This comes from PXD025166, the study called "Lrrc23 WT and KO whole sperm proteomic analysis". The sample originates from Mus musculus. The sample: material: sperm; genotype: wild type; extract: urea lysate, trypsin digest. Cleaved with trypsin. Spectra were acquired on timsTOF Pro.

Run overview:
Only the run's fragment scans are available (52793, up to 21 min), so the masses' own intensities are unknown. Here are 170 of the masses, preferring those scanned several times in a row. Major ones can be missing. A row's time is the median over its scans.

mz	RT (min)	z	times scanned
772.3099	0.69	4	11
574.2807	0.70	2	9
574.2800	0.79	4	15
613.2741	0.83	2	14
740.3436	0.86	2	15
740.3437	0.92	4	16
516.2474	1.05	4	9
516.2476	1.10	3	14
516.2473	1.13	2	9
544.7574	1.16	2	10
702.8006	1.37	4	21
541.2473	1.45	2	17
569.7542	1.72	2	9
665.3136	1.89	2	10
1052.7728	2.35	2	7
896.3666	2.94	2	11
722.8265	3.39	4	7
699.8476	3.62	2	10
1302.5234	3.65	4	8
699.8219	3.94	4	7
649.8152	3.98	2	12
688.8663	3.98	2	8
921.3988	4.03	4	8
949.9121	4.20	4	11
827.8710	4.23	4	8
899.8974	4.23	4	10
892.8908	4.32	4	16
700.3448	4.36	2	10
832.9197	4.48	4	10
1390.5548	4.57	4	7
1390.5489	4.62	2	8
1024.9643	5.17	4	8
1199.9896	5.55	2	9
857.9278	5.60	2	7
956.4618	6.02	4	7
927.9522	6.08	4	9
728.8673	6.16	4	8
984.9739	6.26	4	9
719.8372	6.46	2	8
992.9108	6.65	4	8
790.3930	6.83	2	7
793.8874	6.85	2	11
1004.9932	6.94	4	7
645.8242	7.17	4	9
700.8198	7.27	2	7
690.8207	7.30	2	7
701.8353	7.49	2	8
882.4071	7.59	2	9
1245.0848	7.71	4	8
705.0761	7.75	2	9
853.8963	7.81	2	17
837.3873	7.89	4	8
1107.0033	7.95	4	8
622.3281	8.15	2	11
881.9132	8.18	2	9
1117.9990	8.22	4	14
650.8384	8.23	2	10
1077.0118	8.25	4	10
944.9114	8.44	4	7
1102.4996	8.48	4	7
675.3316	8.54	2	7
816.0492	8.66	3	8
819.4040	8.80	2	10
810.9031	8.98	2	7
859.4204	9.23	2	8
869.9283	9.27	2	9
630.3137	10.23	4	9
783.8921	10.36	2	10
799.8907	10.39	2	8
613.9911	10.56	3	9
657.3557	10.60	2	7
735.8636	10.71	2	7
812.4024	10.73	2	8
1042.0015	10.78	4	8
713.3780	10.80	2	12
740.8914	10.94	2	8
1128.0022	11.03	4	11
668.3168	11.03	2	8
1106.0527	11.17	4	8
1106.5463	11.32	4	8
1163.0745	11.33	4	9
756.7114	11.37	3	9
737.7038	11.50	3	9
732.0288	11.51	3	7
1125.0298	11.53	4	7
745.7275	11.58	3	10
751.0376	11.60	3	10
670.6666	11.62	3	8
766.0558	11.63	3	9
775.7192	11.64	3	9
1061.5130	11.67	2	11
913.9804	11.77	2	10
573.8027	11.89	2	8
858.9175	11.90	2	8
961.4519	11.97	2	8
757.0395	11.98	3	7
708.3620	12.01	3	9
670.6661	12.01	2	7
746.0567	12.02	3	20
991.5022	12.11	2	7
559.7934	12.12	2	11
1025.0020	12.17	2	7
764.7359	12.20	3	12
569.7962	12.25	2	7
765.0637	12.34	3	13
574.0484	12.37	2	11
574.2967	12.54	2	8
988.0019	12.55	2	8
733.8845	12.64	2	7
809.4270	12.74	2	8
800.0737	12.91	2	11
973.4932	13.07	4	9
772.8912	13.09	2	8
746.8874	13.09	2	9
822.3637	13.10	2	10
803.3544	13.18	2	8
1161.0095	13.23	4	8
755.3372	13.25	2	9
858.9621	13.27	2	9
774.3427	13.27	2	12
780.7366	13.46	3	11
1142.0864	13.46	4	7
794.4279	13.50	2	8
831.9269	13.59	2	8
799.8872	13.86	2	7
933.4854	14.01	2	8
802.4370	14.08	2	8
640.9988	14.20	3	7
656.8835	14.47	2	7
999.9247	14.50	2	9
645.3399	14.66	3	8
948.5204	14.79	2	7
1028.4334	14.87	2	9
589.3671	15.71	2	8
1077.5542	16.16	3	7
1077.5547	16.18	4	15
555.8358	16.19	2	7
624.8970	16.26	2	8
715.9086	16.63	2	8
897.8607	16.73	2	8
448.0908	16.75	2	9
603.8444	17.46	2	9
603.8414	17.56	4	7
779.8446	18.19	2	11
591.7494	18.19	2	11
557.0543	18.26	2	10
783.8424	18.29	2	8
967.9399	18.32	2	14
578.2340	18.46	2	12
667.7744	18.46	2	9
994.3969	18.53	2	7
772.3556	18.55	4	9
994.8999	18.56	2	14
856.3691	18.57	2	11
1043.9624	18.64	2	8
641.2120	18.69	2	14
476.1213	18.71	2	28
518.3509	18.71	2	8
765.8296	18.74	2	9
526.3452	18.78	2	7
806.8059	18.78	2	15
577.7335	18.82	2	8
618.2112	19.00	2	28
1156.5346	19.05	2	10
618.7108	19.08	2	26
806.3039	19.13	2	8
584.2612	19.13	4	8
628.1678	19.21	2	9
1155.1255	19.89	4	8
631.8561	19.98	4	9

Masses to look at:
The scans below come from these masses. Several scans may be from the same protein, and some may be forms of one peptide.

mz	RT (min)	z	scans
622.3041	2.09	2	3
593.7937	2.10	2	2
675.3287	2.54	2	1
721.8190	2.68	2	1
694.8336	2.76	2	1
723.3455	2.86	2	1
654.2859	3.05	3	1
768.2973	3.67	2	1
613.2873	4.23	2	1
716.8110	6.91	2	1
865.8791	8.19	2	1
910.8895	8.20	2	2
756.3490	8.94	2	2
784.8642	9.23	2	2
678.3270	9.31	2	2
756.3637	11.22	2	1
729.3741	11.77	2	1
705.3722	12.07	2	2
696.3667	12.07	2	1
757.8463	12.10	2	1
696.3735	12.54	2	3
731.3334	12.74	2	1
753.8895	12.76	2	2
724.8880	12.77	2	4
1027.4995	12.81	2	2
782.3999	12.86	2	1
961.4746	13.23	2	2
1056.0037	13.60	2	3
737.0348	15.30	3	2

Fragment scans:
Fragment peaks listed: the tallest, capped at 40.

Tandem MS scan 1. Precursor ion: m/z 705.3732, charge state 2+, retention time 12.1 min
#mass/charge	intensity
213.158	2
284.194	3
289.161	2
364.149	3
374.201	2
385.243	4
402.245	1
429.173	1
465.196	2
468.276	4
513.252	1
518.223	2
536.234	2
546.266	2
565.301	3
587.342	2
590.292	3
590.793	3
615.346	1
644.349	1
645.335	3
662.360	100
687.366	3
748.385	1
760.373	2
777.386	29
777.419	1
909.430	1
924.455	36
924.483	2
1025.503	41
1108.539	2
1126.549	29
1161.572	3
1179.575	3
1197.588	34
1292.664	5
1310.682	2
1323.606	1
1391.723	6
Identified fragments: {"289.161": "y3", "402.245": "y4", "662.360": "y6", "777.386": "y7", "924.455": "y8", "1025.503": "y9", "513.252": "y9^2+", "1126.549": "y10", "1197.588": "y11", "213.158": "b2", "284.194": "b3", "385.243": "b4", "748.385": "b7", "645.335": "y6-NH3", "1108.539": "y10-H2O", "1179.575": "y11-H2O", "590.292": "y11-H2O^2+", "1292.664": "y12-H2O", "468.276": "b5-H2O", "615.346": "b6-H2O", "364.149": "internal TFD", "465.196": "internal TTFD", "590.793": "y11-H2O^2+ iso1"}
Call: VLATTFDPYLGGR (0.99)

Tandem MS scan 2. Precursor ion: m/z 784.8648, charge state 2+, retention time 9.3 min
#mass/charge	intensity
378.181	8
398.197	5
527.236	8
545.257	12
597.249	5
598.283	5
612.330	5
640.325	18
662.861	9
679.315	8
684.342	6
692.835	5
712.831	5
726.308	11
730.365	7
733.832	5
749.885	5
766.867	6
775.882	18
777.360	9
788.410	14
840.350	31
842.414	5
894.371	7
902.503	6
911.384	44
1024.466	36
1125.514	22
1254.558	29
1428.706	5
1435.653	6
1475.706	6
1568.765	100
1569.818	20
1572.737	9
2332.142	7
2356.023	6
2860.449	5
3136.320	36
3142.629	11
Identified fragments: {"726.308": "y5", "840.350": "y6", "911.384": "y7", "1024.466": "y8", "1125.514": "y9", "1254.558": "y10", "712.831": "y12^2+", "545.257": "b6", "640.325": "b7-H2O"}
Call: SGGIETIANE[Carbamidomethyl]YSDR (0.35); or SGGIETIANEYSD[Carbamidomethyl]R (0.35)
Too few site-determining ions to place the modification firmly.

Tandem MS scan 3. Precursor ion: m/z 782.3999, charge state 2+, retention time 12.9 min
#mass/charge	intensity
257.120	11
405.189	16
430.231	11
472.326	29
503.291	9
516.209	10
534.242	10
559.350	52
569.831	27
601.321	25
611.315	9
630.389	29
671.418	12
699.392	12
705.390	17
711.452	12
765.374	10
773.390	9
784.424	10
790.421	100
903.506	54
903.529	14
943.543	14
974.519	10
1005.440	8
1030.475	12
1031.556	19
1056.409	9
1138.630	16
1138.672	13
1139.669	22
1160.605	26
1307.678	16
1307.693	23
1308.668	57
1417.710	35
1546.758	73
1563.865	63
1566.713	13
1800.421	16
Identified fragments: {"472.326": "y4", "559.350": "y5", "630.389": "y6", "790.421": "y7", "903.506": "y8", "1031.556": "y9", "1160.605": "y10", "1307.678": "y11", "257.120": "b2", "1005.440": "b8", "1417.710": "y12-H2O", "516.209": "b4-NH3", "773.390": "precursor-H2O^2+"}
Call: [Carbamidomethyl]-AQFEQLC[Carbamidomethyl]ASLLAR (0.60)

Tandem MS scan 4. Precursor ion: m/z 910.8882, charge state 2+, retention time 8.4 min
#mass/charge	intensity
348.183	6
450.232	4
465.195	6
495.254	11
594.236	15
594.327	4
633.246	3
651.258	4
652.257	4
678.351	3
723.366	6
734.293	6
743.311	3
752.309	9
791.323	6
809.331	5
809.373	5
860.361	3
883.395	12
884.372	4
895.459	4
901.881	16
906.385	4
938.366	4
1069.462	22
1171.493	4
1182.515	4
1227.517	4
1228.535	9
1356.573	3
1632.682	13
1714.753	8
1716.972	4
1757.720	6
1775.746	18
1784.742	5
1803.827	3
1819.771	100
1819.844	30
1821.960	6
Identified fragments: {"348.183": "y3", "495.254": "y4", "594.327": "y5", "723.366": "y6", "883.395": "y7", "1069.462": "y9", "1227.517": "y11", "1356.573": "y12", "743.311": "y13^2+", "1632.682": "y14", "860.361": "y15^2+", "465.195": "b4", "594.236": "b5", "651.258": "b6", "752.309": "b7", "809.331": "b8", "938.366": "b9", "633.246": "b6-H2O", "734.293": "b7-H2O", "791.323": "b8-H2O", "901.881": "precursor-H2O^2+"}
Call: TSFEEGTGEC[Carbamidomethyl]EVFSKN (0.99)

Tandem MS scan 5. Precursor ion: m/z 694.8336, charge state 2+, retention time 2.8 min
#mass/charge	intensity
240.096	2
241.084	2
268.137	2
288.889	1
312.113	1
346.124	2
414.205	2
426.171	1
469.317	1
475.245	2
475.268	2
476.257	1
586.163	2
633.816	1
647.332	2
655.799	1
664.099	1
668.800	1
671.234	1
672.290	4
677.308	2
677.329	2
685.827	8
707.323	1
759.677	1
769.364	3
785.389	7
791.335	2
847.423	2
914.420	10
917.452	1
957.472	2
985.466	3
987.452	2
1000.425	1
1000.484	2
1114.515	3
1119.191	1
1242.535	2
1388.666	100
Identified fragments: {"475.245": "y4", "414.205": "b3", "672.290": "b5", "785.389": "b6", "914.420": "b7", "985.466": "b8", "1242.535": "b10", "268.137": "b2-NH3", "685.827": "precursor-H2O^2+"}
Call: QREEEIEAQEK (0.99)

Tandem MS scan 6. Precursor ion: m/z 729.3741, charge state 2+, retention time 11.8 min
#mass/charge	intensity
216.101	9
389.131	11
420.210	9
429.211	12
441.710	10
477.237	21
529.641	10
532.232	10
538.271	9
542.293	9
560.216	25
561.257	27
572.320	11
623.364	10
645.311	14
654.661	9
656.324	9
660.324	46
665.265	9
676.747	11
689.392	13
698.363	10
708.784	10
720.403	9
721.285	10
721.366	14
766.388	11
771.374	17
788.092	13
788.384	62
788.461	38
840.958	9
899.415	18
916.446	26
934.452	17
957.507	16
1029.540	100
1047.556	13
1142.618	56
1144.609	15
Identified fragments: {"561.257": "y5", "660.324": "y6", "788.384": "y7", "916.446": "y8", "1029.540": "y9", "1142.618": "y10", "429.211": "b3", "542.293": "b4", "771.374": "y7-NH3", "899.415": "y8-NH3"}
Call: WELLQQVN[Ammonia-loss]TSTR (0.70)

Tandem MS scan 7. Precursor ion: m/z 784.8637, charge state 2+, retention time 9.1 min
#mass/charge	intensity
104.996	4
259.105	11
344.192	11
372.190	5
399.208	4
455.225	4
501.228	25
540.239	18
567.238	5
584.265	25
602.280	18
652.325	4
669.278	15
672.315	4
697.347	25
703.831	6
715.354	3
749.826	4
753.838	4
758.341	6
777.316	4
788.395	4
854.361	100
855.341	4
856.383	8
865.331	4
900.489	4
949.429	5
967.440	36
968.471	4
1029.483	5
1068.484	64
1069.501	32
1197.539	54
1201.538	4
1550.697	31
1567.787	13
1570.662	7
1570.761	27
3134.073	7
Identified fragments: {"540.239": "y4", "669.278": "y5", "854.361": "y7", "967.440": "y8", "1068.484": "y9", "1197.539": "y10", "259.105": "b3", "372.190": "b4", "501.228": "b5", "602.280": "b6", "715.354": "b7", "1029.483": "b10", "949.429": "y8-H2O", "703.831": "y13-H2O^2+", "584.265": "b6-H2O", "697.347": "b7-H2O", "344.192": "a4"}
Call: [Carbamidomethyl]-SGGIETIANEYSDR (0.75)

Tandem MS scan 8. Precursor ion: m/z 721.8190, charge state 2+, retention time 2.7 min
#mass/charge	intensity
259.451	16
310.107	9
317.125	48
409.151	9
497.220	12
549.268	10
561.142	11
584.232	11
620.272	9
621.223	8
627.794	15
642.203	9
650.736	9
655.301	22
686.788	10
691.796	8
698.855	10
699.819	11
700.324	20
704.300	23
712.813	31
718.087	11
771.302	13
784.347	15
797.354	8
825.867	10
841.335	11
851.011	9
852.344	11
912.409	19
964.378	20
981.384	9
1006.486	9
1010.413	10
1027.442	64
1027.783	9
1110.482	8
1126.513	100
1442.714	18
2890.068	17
Identified fragments: {"655.301": "y6", "784.347": "y7", "912.409": "y8", "1027.442": "y9", "1126.513": "y10", "627.794": "y11^2+", "317.125": "b2", "1010.413": "y9-NH3", "771.302": "b6-NH3", "712.813": "precursor-H2O^2+"}
Call: [Carbamidomethyl]-MQVDQEEGGHQK (0.35)

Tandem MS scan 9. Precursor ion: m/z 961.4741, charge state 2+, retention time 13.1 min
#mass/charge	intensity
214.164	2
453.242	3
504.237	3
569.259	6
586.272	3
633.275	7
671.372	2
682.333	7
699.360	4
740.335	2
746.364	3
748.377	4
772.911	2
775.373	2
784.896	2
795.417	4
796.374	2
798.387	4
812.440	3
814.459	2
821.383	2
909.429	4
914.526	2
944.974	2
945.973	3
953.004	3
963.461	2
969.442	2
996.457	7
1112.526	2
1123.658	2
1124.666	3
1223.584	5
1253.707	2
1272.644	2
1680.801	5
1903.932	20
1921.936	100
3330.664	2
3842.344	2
Identified fragments: {"504.237": "y4", "633.275": "y5", "746.364": "y6", "909.429": "y7", "996.457": "y8", "1223.584": "y10", "1680.801": "y14", "586.272": "b5", "699.360": "b6", "812.440": "b7", "453.242": "b4-H2O", "569.259": "b5-NH3", "682.333": "b6-NH3", "795.417": "b7-NH3", "1272.644": "b11-NH3", "671.372": "a6", "1921.936": "precursor"}
Call: QLTQDLLNSYIENE[Carbamidomethyl]GK (0.70)

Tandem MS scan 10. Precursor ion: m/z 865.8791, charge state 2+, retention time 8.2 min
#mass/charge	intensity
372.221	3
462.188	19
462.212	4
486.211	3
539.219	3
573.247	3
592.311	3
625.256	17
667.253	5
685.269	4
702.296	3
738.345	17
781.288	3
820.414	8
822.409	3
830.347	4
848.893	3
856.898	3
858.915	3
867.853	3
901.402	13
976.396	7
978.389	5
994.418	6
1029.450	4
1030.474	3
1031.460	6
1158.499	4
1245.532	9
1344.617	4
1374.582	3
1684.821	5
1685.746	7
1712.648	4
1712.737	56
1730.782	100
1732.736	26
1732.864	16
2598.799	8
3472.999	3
Identified fragments: {"462.188": "y4", "625.256": "y5", "738.345": "y6", "901.402": "y7", "1029.450": "y8", "1158.499": "y9", "1245.532": "y10", "1374.582": "y11", "486.211": "b4", "573.247": "b5", "702.296": "b6", "830.347": "b7", "685.269": "b6-NH3", "976.396": "b8-NH3"}
Call: QLDESEQYLYGDDR (0.99)

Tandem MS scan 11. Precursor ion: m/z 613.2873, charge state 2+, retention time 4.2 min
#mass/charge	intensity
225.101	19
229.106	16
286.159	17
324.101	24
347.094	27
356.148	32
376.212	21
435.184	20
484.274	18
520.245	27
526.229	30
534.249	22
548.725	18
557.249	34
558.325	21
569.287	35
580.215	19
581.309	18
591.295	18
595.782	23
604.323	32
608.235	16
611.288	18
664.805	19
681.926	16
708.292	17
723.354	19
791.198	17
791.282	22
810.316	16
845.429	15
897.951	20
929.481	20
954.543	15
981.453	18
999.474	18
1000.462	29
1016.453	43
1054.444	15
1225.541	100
Identified fragments: {"376.212": "y4", "999.474": "y9", "356.148": "b3", "611.288": "y6-NH3", "981.453": "y9-H2O"}
Call: PEEEIDHTGAK (0.45)

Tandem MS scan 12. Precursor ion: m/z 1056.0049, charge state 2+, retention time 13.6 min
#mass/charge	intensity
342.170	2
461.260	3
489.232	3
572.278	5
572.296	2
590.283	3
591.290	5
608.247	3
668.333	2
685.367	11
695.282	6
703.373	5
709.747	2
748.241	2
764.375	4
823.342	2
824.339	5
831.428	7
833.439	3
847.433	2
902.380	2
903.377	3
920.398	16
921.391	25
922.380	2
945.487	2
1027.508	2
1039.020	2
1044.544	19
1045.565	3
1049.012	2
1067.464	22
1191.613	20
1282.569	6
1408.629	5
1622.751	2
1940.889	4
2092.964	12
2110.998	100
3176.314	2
Identified fragments: {"608.247": "y6", "695.282": "y7", "823.342": "y8", "920.398": "y9", "1067.464": "y10", "1408.629": "y13", "1622.751": "y15", "1940.889": "y18", "342.170": "b3", "590.283": "b5", "703.373": "b6", "831.428": "b7", "945.487": "b8", "1044.544": "b9", "1191.613": "b10", "902.380": "y9-H2O", "903.377": "y9-NH3", "572.278": "b5-H2O", "685.367": "b6-H2O", "1027.508": "b9-NH3", "2110.998": "precursor"}
Call: [Carbamidomethyl]-IGNFTIQNVFPQSDGDSSK (0.70)

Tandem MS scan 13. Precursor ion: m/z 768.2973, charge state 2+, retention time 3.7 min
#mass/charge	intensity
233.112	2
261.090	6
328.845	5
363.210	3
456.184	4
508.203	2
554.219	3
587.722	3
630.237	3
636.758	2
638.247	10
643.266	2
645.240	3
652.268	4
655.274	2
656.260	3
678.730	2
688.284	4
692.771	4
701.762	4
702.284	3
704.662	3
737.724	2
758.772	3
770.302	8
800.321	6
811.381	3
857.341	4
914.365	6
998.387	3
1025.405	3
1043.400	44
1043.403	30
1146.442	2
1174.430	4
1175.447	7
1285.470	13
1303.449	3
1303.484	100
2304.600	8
Identified fragments: {"233.112": "y2", "554.219": "b5", "655.274": "b6", "770.302": "b7", "857.341": "b8", "914.365": "b9", "1043.403": "b10", "1174.430": "b11", "587.722": "b11^2+", "1303.484": "b12", "702.284": "y13-H2O^2+", "638.247": "b6-NH3", "1025.405": "b10-H2O", "1285.470": "b12-H2O", "692.771": "b13-H2O^2+", "1146.442": "a11", "261.090": "internal EM"}
Call: [Carbamidomethyl]-GSSQHTDSGEMEVD (0.55); or GSSQH[Carbamidomethyl]TDSGEMEVD (0.10)
Too few site-determining ions to place the modification firmly.

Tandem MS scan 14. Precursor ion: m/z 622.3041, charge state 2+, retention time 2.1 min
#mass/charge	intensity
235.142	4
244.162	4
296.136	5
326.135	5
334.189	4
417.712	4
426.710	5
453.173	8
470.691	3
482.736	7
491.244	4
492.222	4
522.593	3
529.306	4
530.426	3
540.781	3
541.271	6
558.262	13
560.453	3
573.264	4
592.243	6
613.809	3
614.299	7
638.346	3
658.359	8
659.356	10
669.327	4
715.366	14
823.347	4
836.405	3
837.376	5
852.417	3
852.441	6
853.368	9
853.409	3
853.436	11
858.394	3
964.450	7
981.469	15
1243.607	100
Identified fragments: {"244.162": "y2", "529.306": "y4", "715.366": "y5", "852.441": "y6", "426.710": "y6^2+", "981.469": "y7", "491.244": "y7^2+", "540.781": "y8^2+", "417.712": "y6-H2O^2+", "964.450": "y7-NH3", "482.736": "y7-NH3^2+", "492.222": "b7-NH3^2+", "235.142": "a2", "1243.607": "precursor", "453.173": "internal EHE[Carbamidomethyl]"}
Call: YVEHE[Carbamidomethyl]ERPK (0.55); or YVEH[Carbamidomethyl]EERPK (0.20)
Too few site-determining ions to place the modification firmly.

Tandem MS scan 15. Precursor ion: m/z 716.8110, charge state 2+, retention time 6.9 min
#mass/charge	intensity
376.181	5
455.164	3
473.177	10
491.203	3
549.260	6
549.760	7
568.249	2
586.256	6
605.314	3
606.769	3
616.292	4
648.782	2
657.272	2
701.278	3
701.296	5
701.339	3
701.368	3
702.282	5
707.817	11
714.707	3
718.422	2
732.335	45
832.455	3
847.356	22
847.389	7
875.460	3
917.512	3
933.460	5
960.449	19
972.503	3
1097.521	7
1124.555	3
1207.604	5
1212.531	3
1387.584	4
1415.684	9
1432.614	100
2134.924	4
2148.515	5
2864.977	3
Identified fragments: {"732.335": "y6", "847.356": "y7", "960.449": "y8", "1097.521": "y9", "549.260": "y9^2+", "1212.531": "y10", "606.769": "y10^2+", "473.177": "b3", "586.256": "b4", "701.296": "b5", "455.164": "b3-H2O", "568.249": "b4-H2O", "707.817": "precursor-H2O^2+", "1432.614": "precursor", "549.760": "y9^2+ iso1"}
Call: [Carbamidomethyl]-YDHLDPAEMER (0.70)

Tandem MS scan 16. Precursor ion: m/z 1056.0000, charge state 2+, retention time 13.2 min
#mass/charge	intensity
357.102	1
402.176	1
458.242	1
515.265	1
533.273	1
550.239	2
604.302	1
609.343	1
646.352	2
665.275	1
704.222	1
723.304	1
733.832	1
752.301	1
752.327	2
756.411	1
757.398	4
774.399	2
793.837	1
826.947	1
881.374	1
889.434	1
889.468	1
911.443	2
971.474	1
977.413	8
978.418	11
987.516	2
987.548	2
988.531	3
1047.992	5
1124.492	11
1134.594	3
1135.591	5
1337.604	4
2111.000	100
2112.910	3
Identified fragments: {"550.239": "y5", "665.275": "y6", "752.301": "y7", "977.413": "y9", "1124.492": "y10", "1337.604": "y12", "533.273": "b5", "646.352": "b6", "774.399": "b7", "987.516": "b9", "1134.594": "b10", "515.265": "b5-H2O", "756.411": "b7-H2O", "757.398": "b7-NH3", "2111.000": "precursor", "458.242": "internal NVFP"}
Call: IGNFTIQNVFPQSDGD[Carbamidomethyl]SSK (0.30)

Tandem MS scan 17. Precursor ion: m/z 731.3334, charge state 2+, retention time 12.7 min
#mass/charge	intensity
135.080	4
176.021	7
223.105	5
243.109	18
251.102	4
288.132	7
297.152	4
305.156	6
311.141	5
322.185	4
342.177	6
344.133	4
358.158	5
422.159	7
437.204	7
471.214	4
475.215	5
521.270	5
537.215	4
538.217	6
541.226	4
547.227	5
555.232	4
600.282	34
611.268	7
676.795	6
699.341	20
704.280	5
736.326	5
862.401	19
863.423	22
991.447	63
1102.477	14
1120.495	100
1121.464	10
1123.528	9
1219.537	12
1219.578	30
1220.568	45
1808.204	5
Identified fragments: {"322.185": "y2", "600.282": "y4", "699.341": "y5", "991.447": "y7", "1120.495": "y8", "1219.578": "y9", "243.109": "b2", "342.177": "b3", "471.214": "b4", "862.401": "b7", "305.156": "y2-NH3", "1102.477": "y8-H2O", "358.158": "internal VEE", "422.159": "internal EEY", "541.226": "internal YVYD"}
Call: [Carbamidomethyl]-NAVEEYVYDFR (0.70)

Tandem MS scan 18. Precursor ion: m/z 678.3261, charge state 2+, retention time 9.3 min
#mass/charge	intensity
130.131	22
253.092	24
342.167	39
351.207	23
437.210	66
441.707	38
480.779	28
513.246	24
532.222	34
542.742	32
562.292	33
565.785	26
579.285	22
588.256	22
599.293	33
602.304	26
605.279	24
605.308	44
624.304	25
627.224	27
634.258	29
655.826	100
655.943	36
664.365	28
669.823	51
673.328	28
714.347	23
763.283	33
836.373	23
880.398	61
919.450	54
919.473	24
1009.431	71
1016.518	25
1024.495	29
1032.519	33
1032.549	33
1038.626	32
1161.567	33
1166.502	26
Identified fragments: {"605.308": "y5", "919.450": "y7", "1032.549": "y8", "1161.567": "y9", "437.210": "b3", "880.398": "b6", "1009.431": "b7", "605.279": "b9^2+", "669.823": "precursor-NH3^2+"}
Call: [Carbamidomethyl]-HELWQEELSK (0.80); or H[Carbamidomethyl]ELWQEELSK (0.10)
Too few site-determining ions to place the modification firmly.

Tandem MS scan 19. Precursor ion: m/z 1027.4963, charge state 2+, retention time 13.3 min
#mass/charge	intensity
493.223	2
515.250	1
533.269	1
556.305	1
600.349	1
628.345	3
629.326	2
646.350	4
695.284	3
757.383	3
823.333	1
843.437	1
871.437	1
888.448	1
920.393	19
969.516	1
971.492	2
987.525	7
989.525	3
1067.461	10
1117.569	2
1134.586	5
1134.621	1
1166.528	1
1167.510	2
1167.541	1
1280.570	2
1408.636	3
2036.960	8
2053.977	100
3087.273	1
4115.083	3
Identified fragments: {"493.223": "y5", "695.284": "y7", "823.333": "y8", "920.393": "y9", "1067.461": "y10", "1166.528": "y11", "1280.570": "y12", "1408.636": "y13", "533.269": "b5", "646.350": "b6", "888.448": "b8", "987.525": "b9", "1134.586": "b10", "628.345": "b6-H2O", "629.326": "b6-NH3", "757.383": "b7-NH3", "871.437": "b8-NH3", "969.516": "b9-H2O", "1117.569": "b10-NH3", "2053.977": "precursor", "1167.541": "y11 iso1"}
Call: IGNFTIQNVFPQSDGDSSK (0.99)

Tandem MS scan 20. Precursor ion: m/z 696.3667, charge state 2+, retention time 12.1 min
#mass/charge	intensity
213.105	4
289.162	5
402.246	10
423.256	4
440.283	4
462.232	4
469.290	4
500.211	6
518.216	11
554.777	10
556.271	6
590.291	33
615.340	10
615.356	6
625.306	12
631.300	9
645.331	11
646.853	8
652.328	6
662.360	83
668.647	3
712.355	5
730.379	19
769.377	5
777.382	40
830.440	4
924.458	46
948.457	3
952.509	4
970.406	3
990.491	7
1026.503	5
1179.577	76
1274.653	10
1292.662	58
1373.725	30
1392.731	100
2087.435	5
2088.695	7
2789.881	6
Identified fragments: {"289.162": "y3", "402.246": "y4", "662.360": "y6", "777.382": "y7", "924.458": "y8", "554.777": "y10^2+", "1179.577": "y11", "590.291": "y11^2+", "1292.662": "y12", "615.356": "b6", "730.379": "b7", "990.491": "b9", "645.331": "y6-NH3", "1274.653": "y12-H2O", "712.355": "b7-H2O"}
Call: VLAT[Dehydrated]TFDPYLGGR (0.45); or VLATT[Dehydrated]FDPYLGGR (0.45)
Too few site-determining ions to place the modification firmly.

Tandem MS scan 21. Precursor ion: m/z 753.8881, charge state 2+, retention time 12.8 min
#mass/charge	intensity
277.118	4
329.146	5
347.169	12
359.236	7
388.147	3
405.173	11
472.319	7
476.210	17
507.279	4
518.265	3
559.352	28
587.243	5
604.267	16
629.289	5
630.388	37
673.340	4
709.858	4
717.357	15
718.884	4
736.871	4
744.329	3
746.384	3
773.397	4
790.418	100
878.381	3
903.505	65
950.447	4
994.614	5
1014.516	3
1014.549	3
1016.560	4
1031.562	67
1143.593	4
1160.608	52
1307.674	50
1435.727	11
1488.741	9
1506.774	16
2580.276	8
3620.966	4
Identified fragments: {"359.236": "y3", "472.319": "y4", "559.352": "y5", "630.388": "y6", "790.418": "y7", "903.505": "y8", "1031.562": "y9", "1160.608": "y10", "1307.674": "y11", "1435.727": "y12", "347.169": "b3", "476.210": "b4", "604.267": "b5", "717.357": "b6", "773.397": "y7-NH3", "1014.549": "y9-NH3", "507.279": "y9-H2O^2+", "1143.593": "y10-NH3", "709.858": "y12-NH3^2+", "587.243": "b5-NH3", "277.118": "internal FE", "405.173": "internal QFE"}
Call: AQFEQLC[Carbamidomethyl]ASLLAR (0.99)

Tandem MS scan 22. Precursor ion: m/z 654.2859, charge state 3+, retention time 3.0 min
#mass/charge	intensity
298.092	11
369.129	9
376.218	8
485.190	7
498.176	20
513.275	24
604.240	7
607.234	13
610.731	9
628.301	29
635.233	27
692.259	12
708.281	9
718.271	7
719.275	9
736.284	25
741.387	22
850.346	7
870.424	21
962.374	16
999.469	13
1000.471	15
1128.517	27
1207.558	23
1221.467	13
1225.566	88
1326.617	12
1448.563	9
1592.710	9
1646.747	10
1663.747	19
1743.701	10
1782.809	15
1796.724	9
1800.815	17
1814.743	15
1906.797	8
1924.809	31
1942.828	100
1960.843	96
Identified fragments: {"376.218": "y4", "513.275": "y5", "628.301": "y6", "741.387": "y7", "870.424": "y8", "999.469": "y9", "1128.517": "y10", "1225.566": "y11", "1326.617": "y12", "1592.710": "y14", "1663.747": "y15", "1800.815": "y16", "298.092": "b2", "369.129": "b3", "498.176": "b4", "635.233": "b5", "736.284": "b6", "962.374": "b8", "610.731": "b10^2+", "1448.563": "b12", "1743.701": "b15", "1814.743": "b16", "1207.558": "y11-H2O", "1646.747": "y15-NH3", "1782.809": "y16-H2O", "718.271": "b6-H2O", "1796.724": "b16-H2O", "607.234": "a5", "708.281": "a6", "1960.843": "precursor", "1000.471": "y9 iso1"}
Call: C[Carbamidomethyl]HAEHTPEEEIDHTGAK (0.99)

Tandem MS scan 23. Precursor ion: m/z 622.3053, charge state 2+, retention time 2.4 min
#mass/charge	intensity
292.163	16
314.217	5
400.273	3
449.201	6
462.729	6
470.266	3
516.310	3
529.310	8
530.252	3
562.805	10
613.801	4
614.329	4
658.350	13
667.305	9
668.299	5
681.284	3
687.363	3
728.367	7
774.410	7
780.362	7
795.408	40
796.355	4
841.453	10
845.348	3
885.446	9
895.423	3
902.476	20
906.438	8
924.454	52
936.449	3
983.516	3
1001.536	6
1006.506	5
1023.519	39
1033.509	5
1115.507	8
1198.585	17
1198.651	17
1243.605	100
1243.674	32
Identified fragments: {"529.310": "y4", "658.350": "y5", "795.408": "y6", "924.454": "y7", "462.729": "y7^2+", "1023.519": "y8", "449.201": "b3", "906.438": "y7-H2O", "292.163": "a2", "1243.605": "precursor"}
Call: [Carbamidomethyl]-YVEHEERPK (0.75)

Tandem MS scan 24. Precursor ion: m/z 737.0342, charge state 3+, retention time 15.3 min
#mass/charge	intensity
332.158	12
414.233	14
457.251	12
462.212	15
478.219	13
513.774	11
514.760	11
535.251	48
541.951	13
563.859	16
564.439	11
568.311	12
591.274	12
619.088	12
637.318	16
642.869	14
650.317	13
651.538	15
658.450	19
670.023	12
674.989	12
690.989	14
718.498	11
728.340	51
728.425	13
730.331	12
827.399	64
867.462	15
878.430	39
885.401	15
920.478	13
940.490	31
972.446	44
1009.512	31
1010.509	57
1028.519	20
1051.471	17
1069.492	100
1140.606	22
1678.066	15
Identified fragments: {"591.274": "y5", "885.401": "y7", "972.446": "y8", "1069.492": "y9", "535.251": "y9^2+", "568.311": "b5", "728.340": "b6", "827.399": "b7", "940.490": "b8", "1140.606": "b10", "1051.471": "y9-H2O", "1009.512": "b9-H2O", "1010.509": "b9-NH3", "332.158": "internal PSF"}
Call: [Carbamidomethyl]-KPVADC[Carbamidomethyl]VISIPSFFTDAER (0.25); or KPVAD[Carbamidomethyl]C[Carbamidomethyl]VISIPSFFTDAER (0.05); or K[Carbamidomethyl]PVADC[Carbamidomethyl]VISIPSFFTDAER (0.05)
Too few site-determining ions to place the modification firmly.

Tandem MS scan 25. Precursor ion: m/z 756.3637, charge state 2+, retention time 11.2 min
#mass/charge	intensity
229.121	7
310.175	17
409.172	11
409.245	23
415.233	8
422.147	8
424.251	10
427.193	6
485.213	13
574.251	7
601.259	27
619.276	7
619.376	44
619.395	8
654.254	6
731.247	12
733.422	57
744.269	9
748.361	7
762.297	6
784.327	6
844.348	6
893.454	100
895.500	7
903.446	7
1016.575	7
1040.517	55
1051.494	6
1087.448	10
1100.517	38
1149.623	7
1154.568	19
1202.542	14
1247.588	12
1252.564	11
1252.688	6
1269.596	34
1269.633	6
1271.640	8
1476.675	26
Identified fragments: {"310.175": "y2", "409.245": "y3", "619.376": "y5", "733.422": "y6", "893.454": "y7", "1040.517": "y8", "1154.568": "y9", "1269.596": "y10", "619.276": "b5", "1202.542": "b10", "1252.564": "y10-NH3", "601.259": "b5-H2O", "422.147": "internal NFC[Carbamidomethyl]", "485.213": "internal C[Carbamidomethyl]NPI"}
Call: ELDNFC[Carbamidomethyl]NPIVYK (0.99)

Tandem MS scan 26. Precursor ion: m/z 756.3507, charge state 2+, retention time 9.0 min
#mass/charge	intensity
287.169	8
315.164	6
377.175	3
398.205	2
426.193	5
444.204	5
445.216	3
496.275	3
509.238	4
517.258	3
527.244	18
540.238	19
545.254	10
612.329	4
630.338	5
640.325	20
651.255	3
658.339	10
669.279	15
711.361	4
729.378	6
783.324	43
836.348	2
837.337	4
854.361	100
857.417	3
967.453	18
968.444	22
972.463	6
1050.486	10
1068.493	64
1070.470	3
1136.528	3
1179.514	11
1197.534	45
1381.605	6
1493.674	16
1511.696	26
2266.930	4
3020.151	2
Identified fragments: {"377.175": "y3", "540.238": "y4", "669.279": "y5", "783.324": "y6", "854.361": "y7", "967.453": "y8", "1068.493": "y9", "1197.534": "y10", "315.164": "b4", "444.204": "b5", "545.254": "b6", "658.339": "b7", "729.378": "b8", "972.463": "b10", "836.348": "y7-H2O", "837.337": "y7-NH3", "1050.486": "y9-H2O", "1179.514": "y10-H2O", "426.193": "b5-H2O", "527.244": "b6-H2O", "640.325": "b7-H2O", "711.361": "b8-H2O", "287.169": "a4", "517.258": "a6", "1511.696": "precursor"}
Call: SGGIETIANEYSDR (0.99)

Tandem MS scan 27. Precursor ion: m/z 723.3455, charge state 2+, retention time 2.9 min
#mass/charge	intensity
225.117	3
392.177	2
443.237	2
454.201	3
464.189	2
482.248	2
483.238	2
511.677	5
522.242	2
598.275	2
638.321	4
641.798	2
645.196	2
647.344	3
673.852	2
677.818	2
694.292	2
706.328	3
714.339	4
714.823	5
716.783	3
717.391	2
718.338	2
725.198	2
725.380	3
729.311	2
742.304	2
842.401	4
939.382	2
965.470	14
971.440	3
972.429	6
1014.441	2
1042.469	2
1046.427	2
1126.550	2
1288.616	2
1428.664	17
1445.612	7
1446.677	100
Identified fragments: {"717.391": "y6", "729.311": "b5", "842.401": "b6", "971.440": "b7", "1042.469": "b8", "454.201": "b3-NH3", "443.237": "a3", "714.339": "precursor-H2O^2+", "714.823": "precursor-NH3^2+"}
Call: [Carbamidomethyl]-QREEEIEAQEK (0.35)

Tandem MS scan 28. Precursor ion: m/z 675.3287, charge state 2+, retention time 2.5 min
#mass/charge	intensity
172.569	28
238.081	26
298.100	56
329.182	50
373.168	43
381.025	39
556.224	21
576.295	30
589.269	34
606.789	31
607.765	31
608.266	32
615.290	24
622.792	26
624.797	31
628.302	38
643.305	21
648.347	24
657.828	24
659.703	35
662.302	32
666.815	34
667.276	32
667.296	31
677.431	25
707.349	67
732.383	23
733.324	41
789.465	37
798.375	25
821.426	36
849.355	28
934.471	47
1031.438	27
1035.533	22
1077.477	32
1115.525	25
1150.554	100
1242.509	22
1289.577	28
Identified fragments: {"707.349": "y6", "934.471": "y8", "1035.533": "y9", "1150.554": "y10", "643.305": "b6", "298.100": "b3-NH3", "666.815": "precursor-NH3^2+", "329.182": "internal TNL", "373.168": "internal EDK"}
Call: AQDTNLTSEDKK (0.90)

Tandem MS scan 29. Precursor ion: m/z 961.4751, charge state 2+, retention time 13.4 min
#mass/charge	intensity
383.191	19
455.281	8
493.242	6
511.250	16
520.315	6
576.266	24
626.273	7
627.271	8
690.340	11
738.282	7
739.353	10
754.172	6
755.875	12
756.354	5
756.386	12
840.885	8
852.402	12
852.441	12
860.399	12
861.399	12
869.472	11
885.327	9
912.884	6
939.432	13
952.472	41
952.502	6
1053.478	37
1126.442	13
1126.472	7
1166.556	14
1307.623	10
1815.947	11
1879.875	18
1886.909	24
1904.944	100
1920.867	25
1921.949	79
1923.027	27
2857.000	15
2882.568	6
Identified fragments: no ion series assigned
Call: not identified

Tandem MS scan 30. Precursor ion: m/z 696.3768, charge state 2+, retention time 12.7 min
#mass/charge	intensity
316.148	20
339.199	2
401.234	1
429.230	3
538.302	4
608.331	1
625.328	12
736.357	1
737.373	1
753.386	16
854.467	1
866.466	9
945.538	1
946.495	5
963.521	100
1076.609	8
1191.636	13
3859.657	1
Identified fragments: {"538.302": "y4", "625.328": "y5", "753.386": "y6", "866.466": "y7", "963.521": "y8", "1076.609": "y9", "1191.636": "y10", "316.148": "b3", "429.230": "b4", "854.467": "b8", "736.357": "y6-NH3", "946.495": "y8-NH3", "339.199": "internal PIQ"}
Call: SIDLPIQSSLYR (0.99)

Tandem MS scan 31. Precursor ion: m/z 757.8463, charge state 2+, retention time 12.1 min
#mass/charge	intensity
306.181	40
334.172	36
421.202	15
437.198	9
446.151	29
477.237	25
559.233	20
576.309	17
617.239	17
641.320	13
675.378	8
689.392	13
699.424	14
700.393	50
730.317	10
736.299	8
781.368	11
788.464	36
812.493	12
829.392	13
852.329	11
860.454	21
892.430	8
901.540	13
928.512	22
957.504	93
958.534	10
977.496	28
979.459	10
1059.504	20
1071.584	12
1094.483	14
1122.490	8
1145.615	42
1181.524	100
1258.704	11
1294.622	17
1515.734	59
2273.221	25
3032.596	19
Identified fragments: {"892.430": "y7", "979.459": "y8", "1094.483": "y9", "1181.524": "y10", "1294.622": "y11", "334.172": "b2", "421.202": "b3", "736.299": "b6-H2O", "306.181": "a2"}
Call: [Carbamidomethyl]-YISDSMNWLNSK (0.35)

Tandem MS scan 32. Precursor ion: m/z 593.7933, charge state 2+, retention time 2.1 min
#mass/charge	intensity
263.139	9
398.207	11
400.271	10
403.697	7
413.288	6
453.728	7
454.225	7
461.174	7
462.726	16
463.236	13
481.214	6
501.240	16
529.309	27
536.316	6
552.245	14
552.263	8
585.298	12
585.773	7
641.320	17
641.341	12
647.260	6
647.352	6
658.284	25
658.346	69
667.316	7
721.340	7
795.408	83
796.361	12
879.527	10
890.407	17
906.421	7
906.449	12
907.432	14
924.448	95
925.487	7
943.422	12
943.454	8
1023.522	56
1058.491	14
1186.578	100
Identified fragments: {"400.271": "y3", "529.309": "y4", "658.346": "y5", "795.408": "y6", "398.207": "y6^2+", "924.448": "y7", "462.726": "y7^2+", "1023.522": "y8", "263.139": "b2", "658.284": "b5", "943.422": "b7", "641.320": "y5-NH3", "906.449": "y7-H2O", "907.432": "y7-NH3", "453.728": "y7-H2O^2+", "454.225": "y7-NH3^2+", "1186.578": "precursor"}
Call: YVEHEERPK (0.99)

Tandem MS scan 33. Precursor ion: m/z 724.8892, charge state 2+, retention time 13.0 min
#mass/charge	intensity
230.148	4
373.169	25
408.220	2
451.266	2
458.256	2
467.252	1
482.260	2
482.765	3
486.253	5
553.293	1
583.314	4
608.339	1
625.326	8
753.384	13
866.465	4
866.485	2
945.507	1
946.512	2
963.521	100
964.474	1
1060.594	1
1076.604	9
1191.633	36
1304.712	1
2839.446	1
Compared with scan 30, the neutral mass is about 57.02 Da heavier. Shared peaks include scan 30's y5, y6, y7, y8, y9 and y10. Shifted by that mass: that scan's b3 to 373.169, b4 to 486.253.
Identified fragments: {"451.266": "y3", "625.326": "y5", "753.384": "y6", "866.465": "y7", "963.521": "y8", "482.260": "y8^2+", "1076.604": "y9", "1191.633": "y10", "1304.712": "y11", "373.169": "b3", "486.253": "b4", "945.507": "y8-H2O", "230.148": "a2", "458.256": "a4"}
Call: [Carbamidomethyl]-SIDLPIQSSLYR (0.85)

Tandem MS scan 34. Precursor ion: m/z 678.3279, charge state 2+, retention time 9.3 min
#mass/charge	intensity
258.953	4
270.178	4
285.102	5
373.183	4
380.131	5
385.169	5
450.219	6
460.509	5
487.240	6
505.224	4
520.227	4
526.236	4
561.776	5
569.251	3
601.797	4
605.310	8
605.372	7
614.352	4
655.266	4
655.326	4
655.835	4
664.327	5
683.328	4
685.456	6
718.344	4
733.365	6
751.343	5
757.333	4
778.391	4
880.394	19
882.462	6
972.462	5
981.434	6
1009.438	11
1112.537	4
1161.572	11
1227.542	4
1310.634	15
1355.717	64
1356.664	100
Identified fragments: {"605.310": "y5", "733.365": "y6", "1161.572": "y9", "751.343": "b5", "880.394": "b6", "1009.438": "b7", "505.224": "b7^2+", "981.434": "a7"}
Call: [Carbamidomethyl]-HELWQEELSK (0.70); or H[Carbamidomethyl]ELWQEELSK (0.15)
Too few site-determining ions to place the modification firmly.

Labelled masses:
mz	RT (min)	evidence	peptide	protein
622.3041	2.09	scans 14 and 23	[Carbamidomethyl]-YVEHEERPK (uncertain)	Hspa4l, if the peptide is right
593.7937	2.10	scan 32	YVEHEERPK	Hspa4l
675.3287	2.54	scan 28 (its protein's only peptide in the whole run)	AQDTNLTSEDKK	Haus4 (rests on one peptide)
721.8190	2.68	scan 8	[Carbamidomethyl]-MQVDQEEGGHQK (only a guess)	Hspa4l, if the peptide is right
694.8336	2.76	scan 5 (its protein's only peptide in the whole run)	QREEEIEAQEK	Dnajc8 (rests on one peptide)
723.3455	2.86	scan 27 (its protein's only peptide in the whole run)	[Carbamidomethyl]-QREEEIEAQEK (only a guess)	Dnajc8, if the peptide is right (rests on one peptide)
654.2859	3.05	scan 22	C[Carbamidomethyl]HAEHTPEEEIDHTGAK	Hspa4l
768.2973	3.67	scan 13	[Carbamidomethyl]-GSSQHTDSGEMEVD (uncertain)	Hspa4l, if the peptide is right
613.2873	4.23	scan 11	PEEEIDHTGAK (only a guess)	Hspa4l, if the peptide is right
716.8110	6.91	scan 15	[Carbamidomethyl]-YDHLDPAEMER (uncertain)	Hspa4l, if the peptide is right
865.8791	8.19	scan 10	QLDESEQYLYGDDR	Kifap3
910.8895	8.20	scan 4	TSFEEGTGEC[Carbamidomethyl]EVFSKN	Hspa4l
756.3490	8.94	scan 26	SGGIETIANEYSDR	Hspa4l
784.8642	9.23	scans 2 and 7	[Carbamidomethyl]-SGGIETIANEYSDR (uncertain)	Hspa4l, if the peptide is right
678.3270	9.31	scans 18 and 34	[Carbamidomethyl]-HELWQEELSK (site uncertain)	Kifap3
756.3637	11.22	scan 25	ELDNFC[Carbamidomethyl]NPIVYK	Hspa4l
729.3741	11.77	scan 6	WELLQQVN[Ammonia-loss]TSTR (uncertain)	Krt77 (or a close relative), a contaminant, if the peptide is right
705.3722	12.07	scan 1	VLATTFDPYLGGR	Hspa4l
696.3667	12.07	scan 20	VLAT[Dehydrated]TFDPYLGGR (site uncertain)	Hspa4l
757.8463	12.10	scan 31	[Carbamidomethyl]-YISDSMNWLNSK (only a guess)	Hspa4l, if the peptide is right
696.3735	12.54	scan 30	SIDLPIQSSLYR	Hspa4l
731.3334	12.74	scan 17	[Carbamidomethyl]-NAVEEYVYDFR (uncertain)	Hspa4l, if the peptide is right
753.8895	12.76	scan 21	AQFEQLC[Carbamidomethyl]ASLLAR	Hspa4l
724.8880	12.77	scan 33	[Carbamidomethyl]-SIDLPIQSSLYR	Hspa4l
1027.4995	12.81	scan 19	IGNFTIQNVFPQSDGDSSK	Hspa4l
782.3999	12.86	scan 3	[Carbamidomethyl]-AQFEQLC[Carbamidomethyl]ASLLAR (uncertain)	Hspa4l, if the peptide is right
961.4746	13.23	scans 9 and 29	QLTQDLLNSYIENE[Carbamidomethyl]GK (uncertain)	Hspa4l, if the peptide is right
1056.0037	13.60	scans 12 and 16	[Carbamidomethyl]-IGNFTIQNVFPQSDGDSSK (uncertain)	Hspa4l, if the peptide is right
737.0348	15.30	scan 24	[Carbamidomethyl]-KPVADC[Carbamidomethyl]VISIPSFFTDAER (only a guess)	Hspa4l, if the peptide is right

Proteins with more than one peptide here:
- Scans 1, 4, 19, 20, 21, 22, 25, 26, 30, 32 and 33: 9 peptides of Heat shock 70 kDa protein 4L (Hspa4l, P48722). These scans cover residues 20-33, 222-234, 304-316, 408-423, 459-477, 540-556, 579-590, 692-700 and 777-788 of its 838 residues. Scans 2, 3, 7, 8, 9, 11, 12, 13, 14, 15, 16, 17, 23, 24 and 31 may belong here too.
- Scans 10, 18 and 34: 2 peptides of Kinesin-associated protein 3 (Kifap3, P70188). These scans cover residues 234-243 and 691-704 of its 793 residues.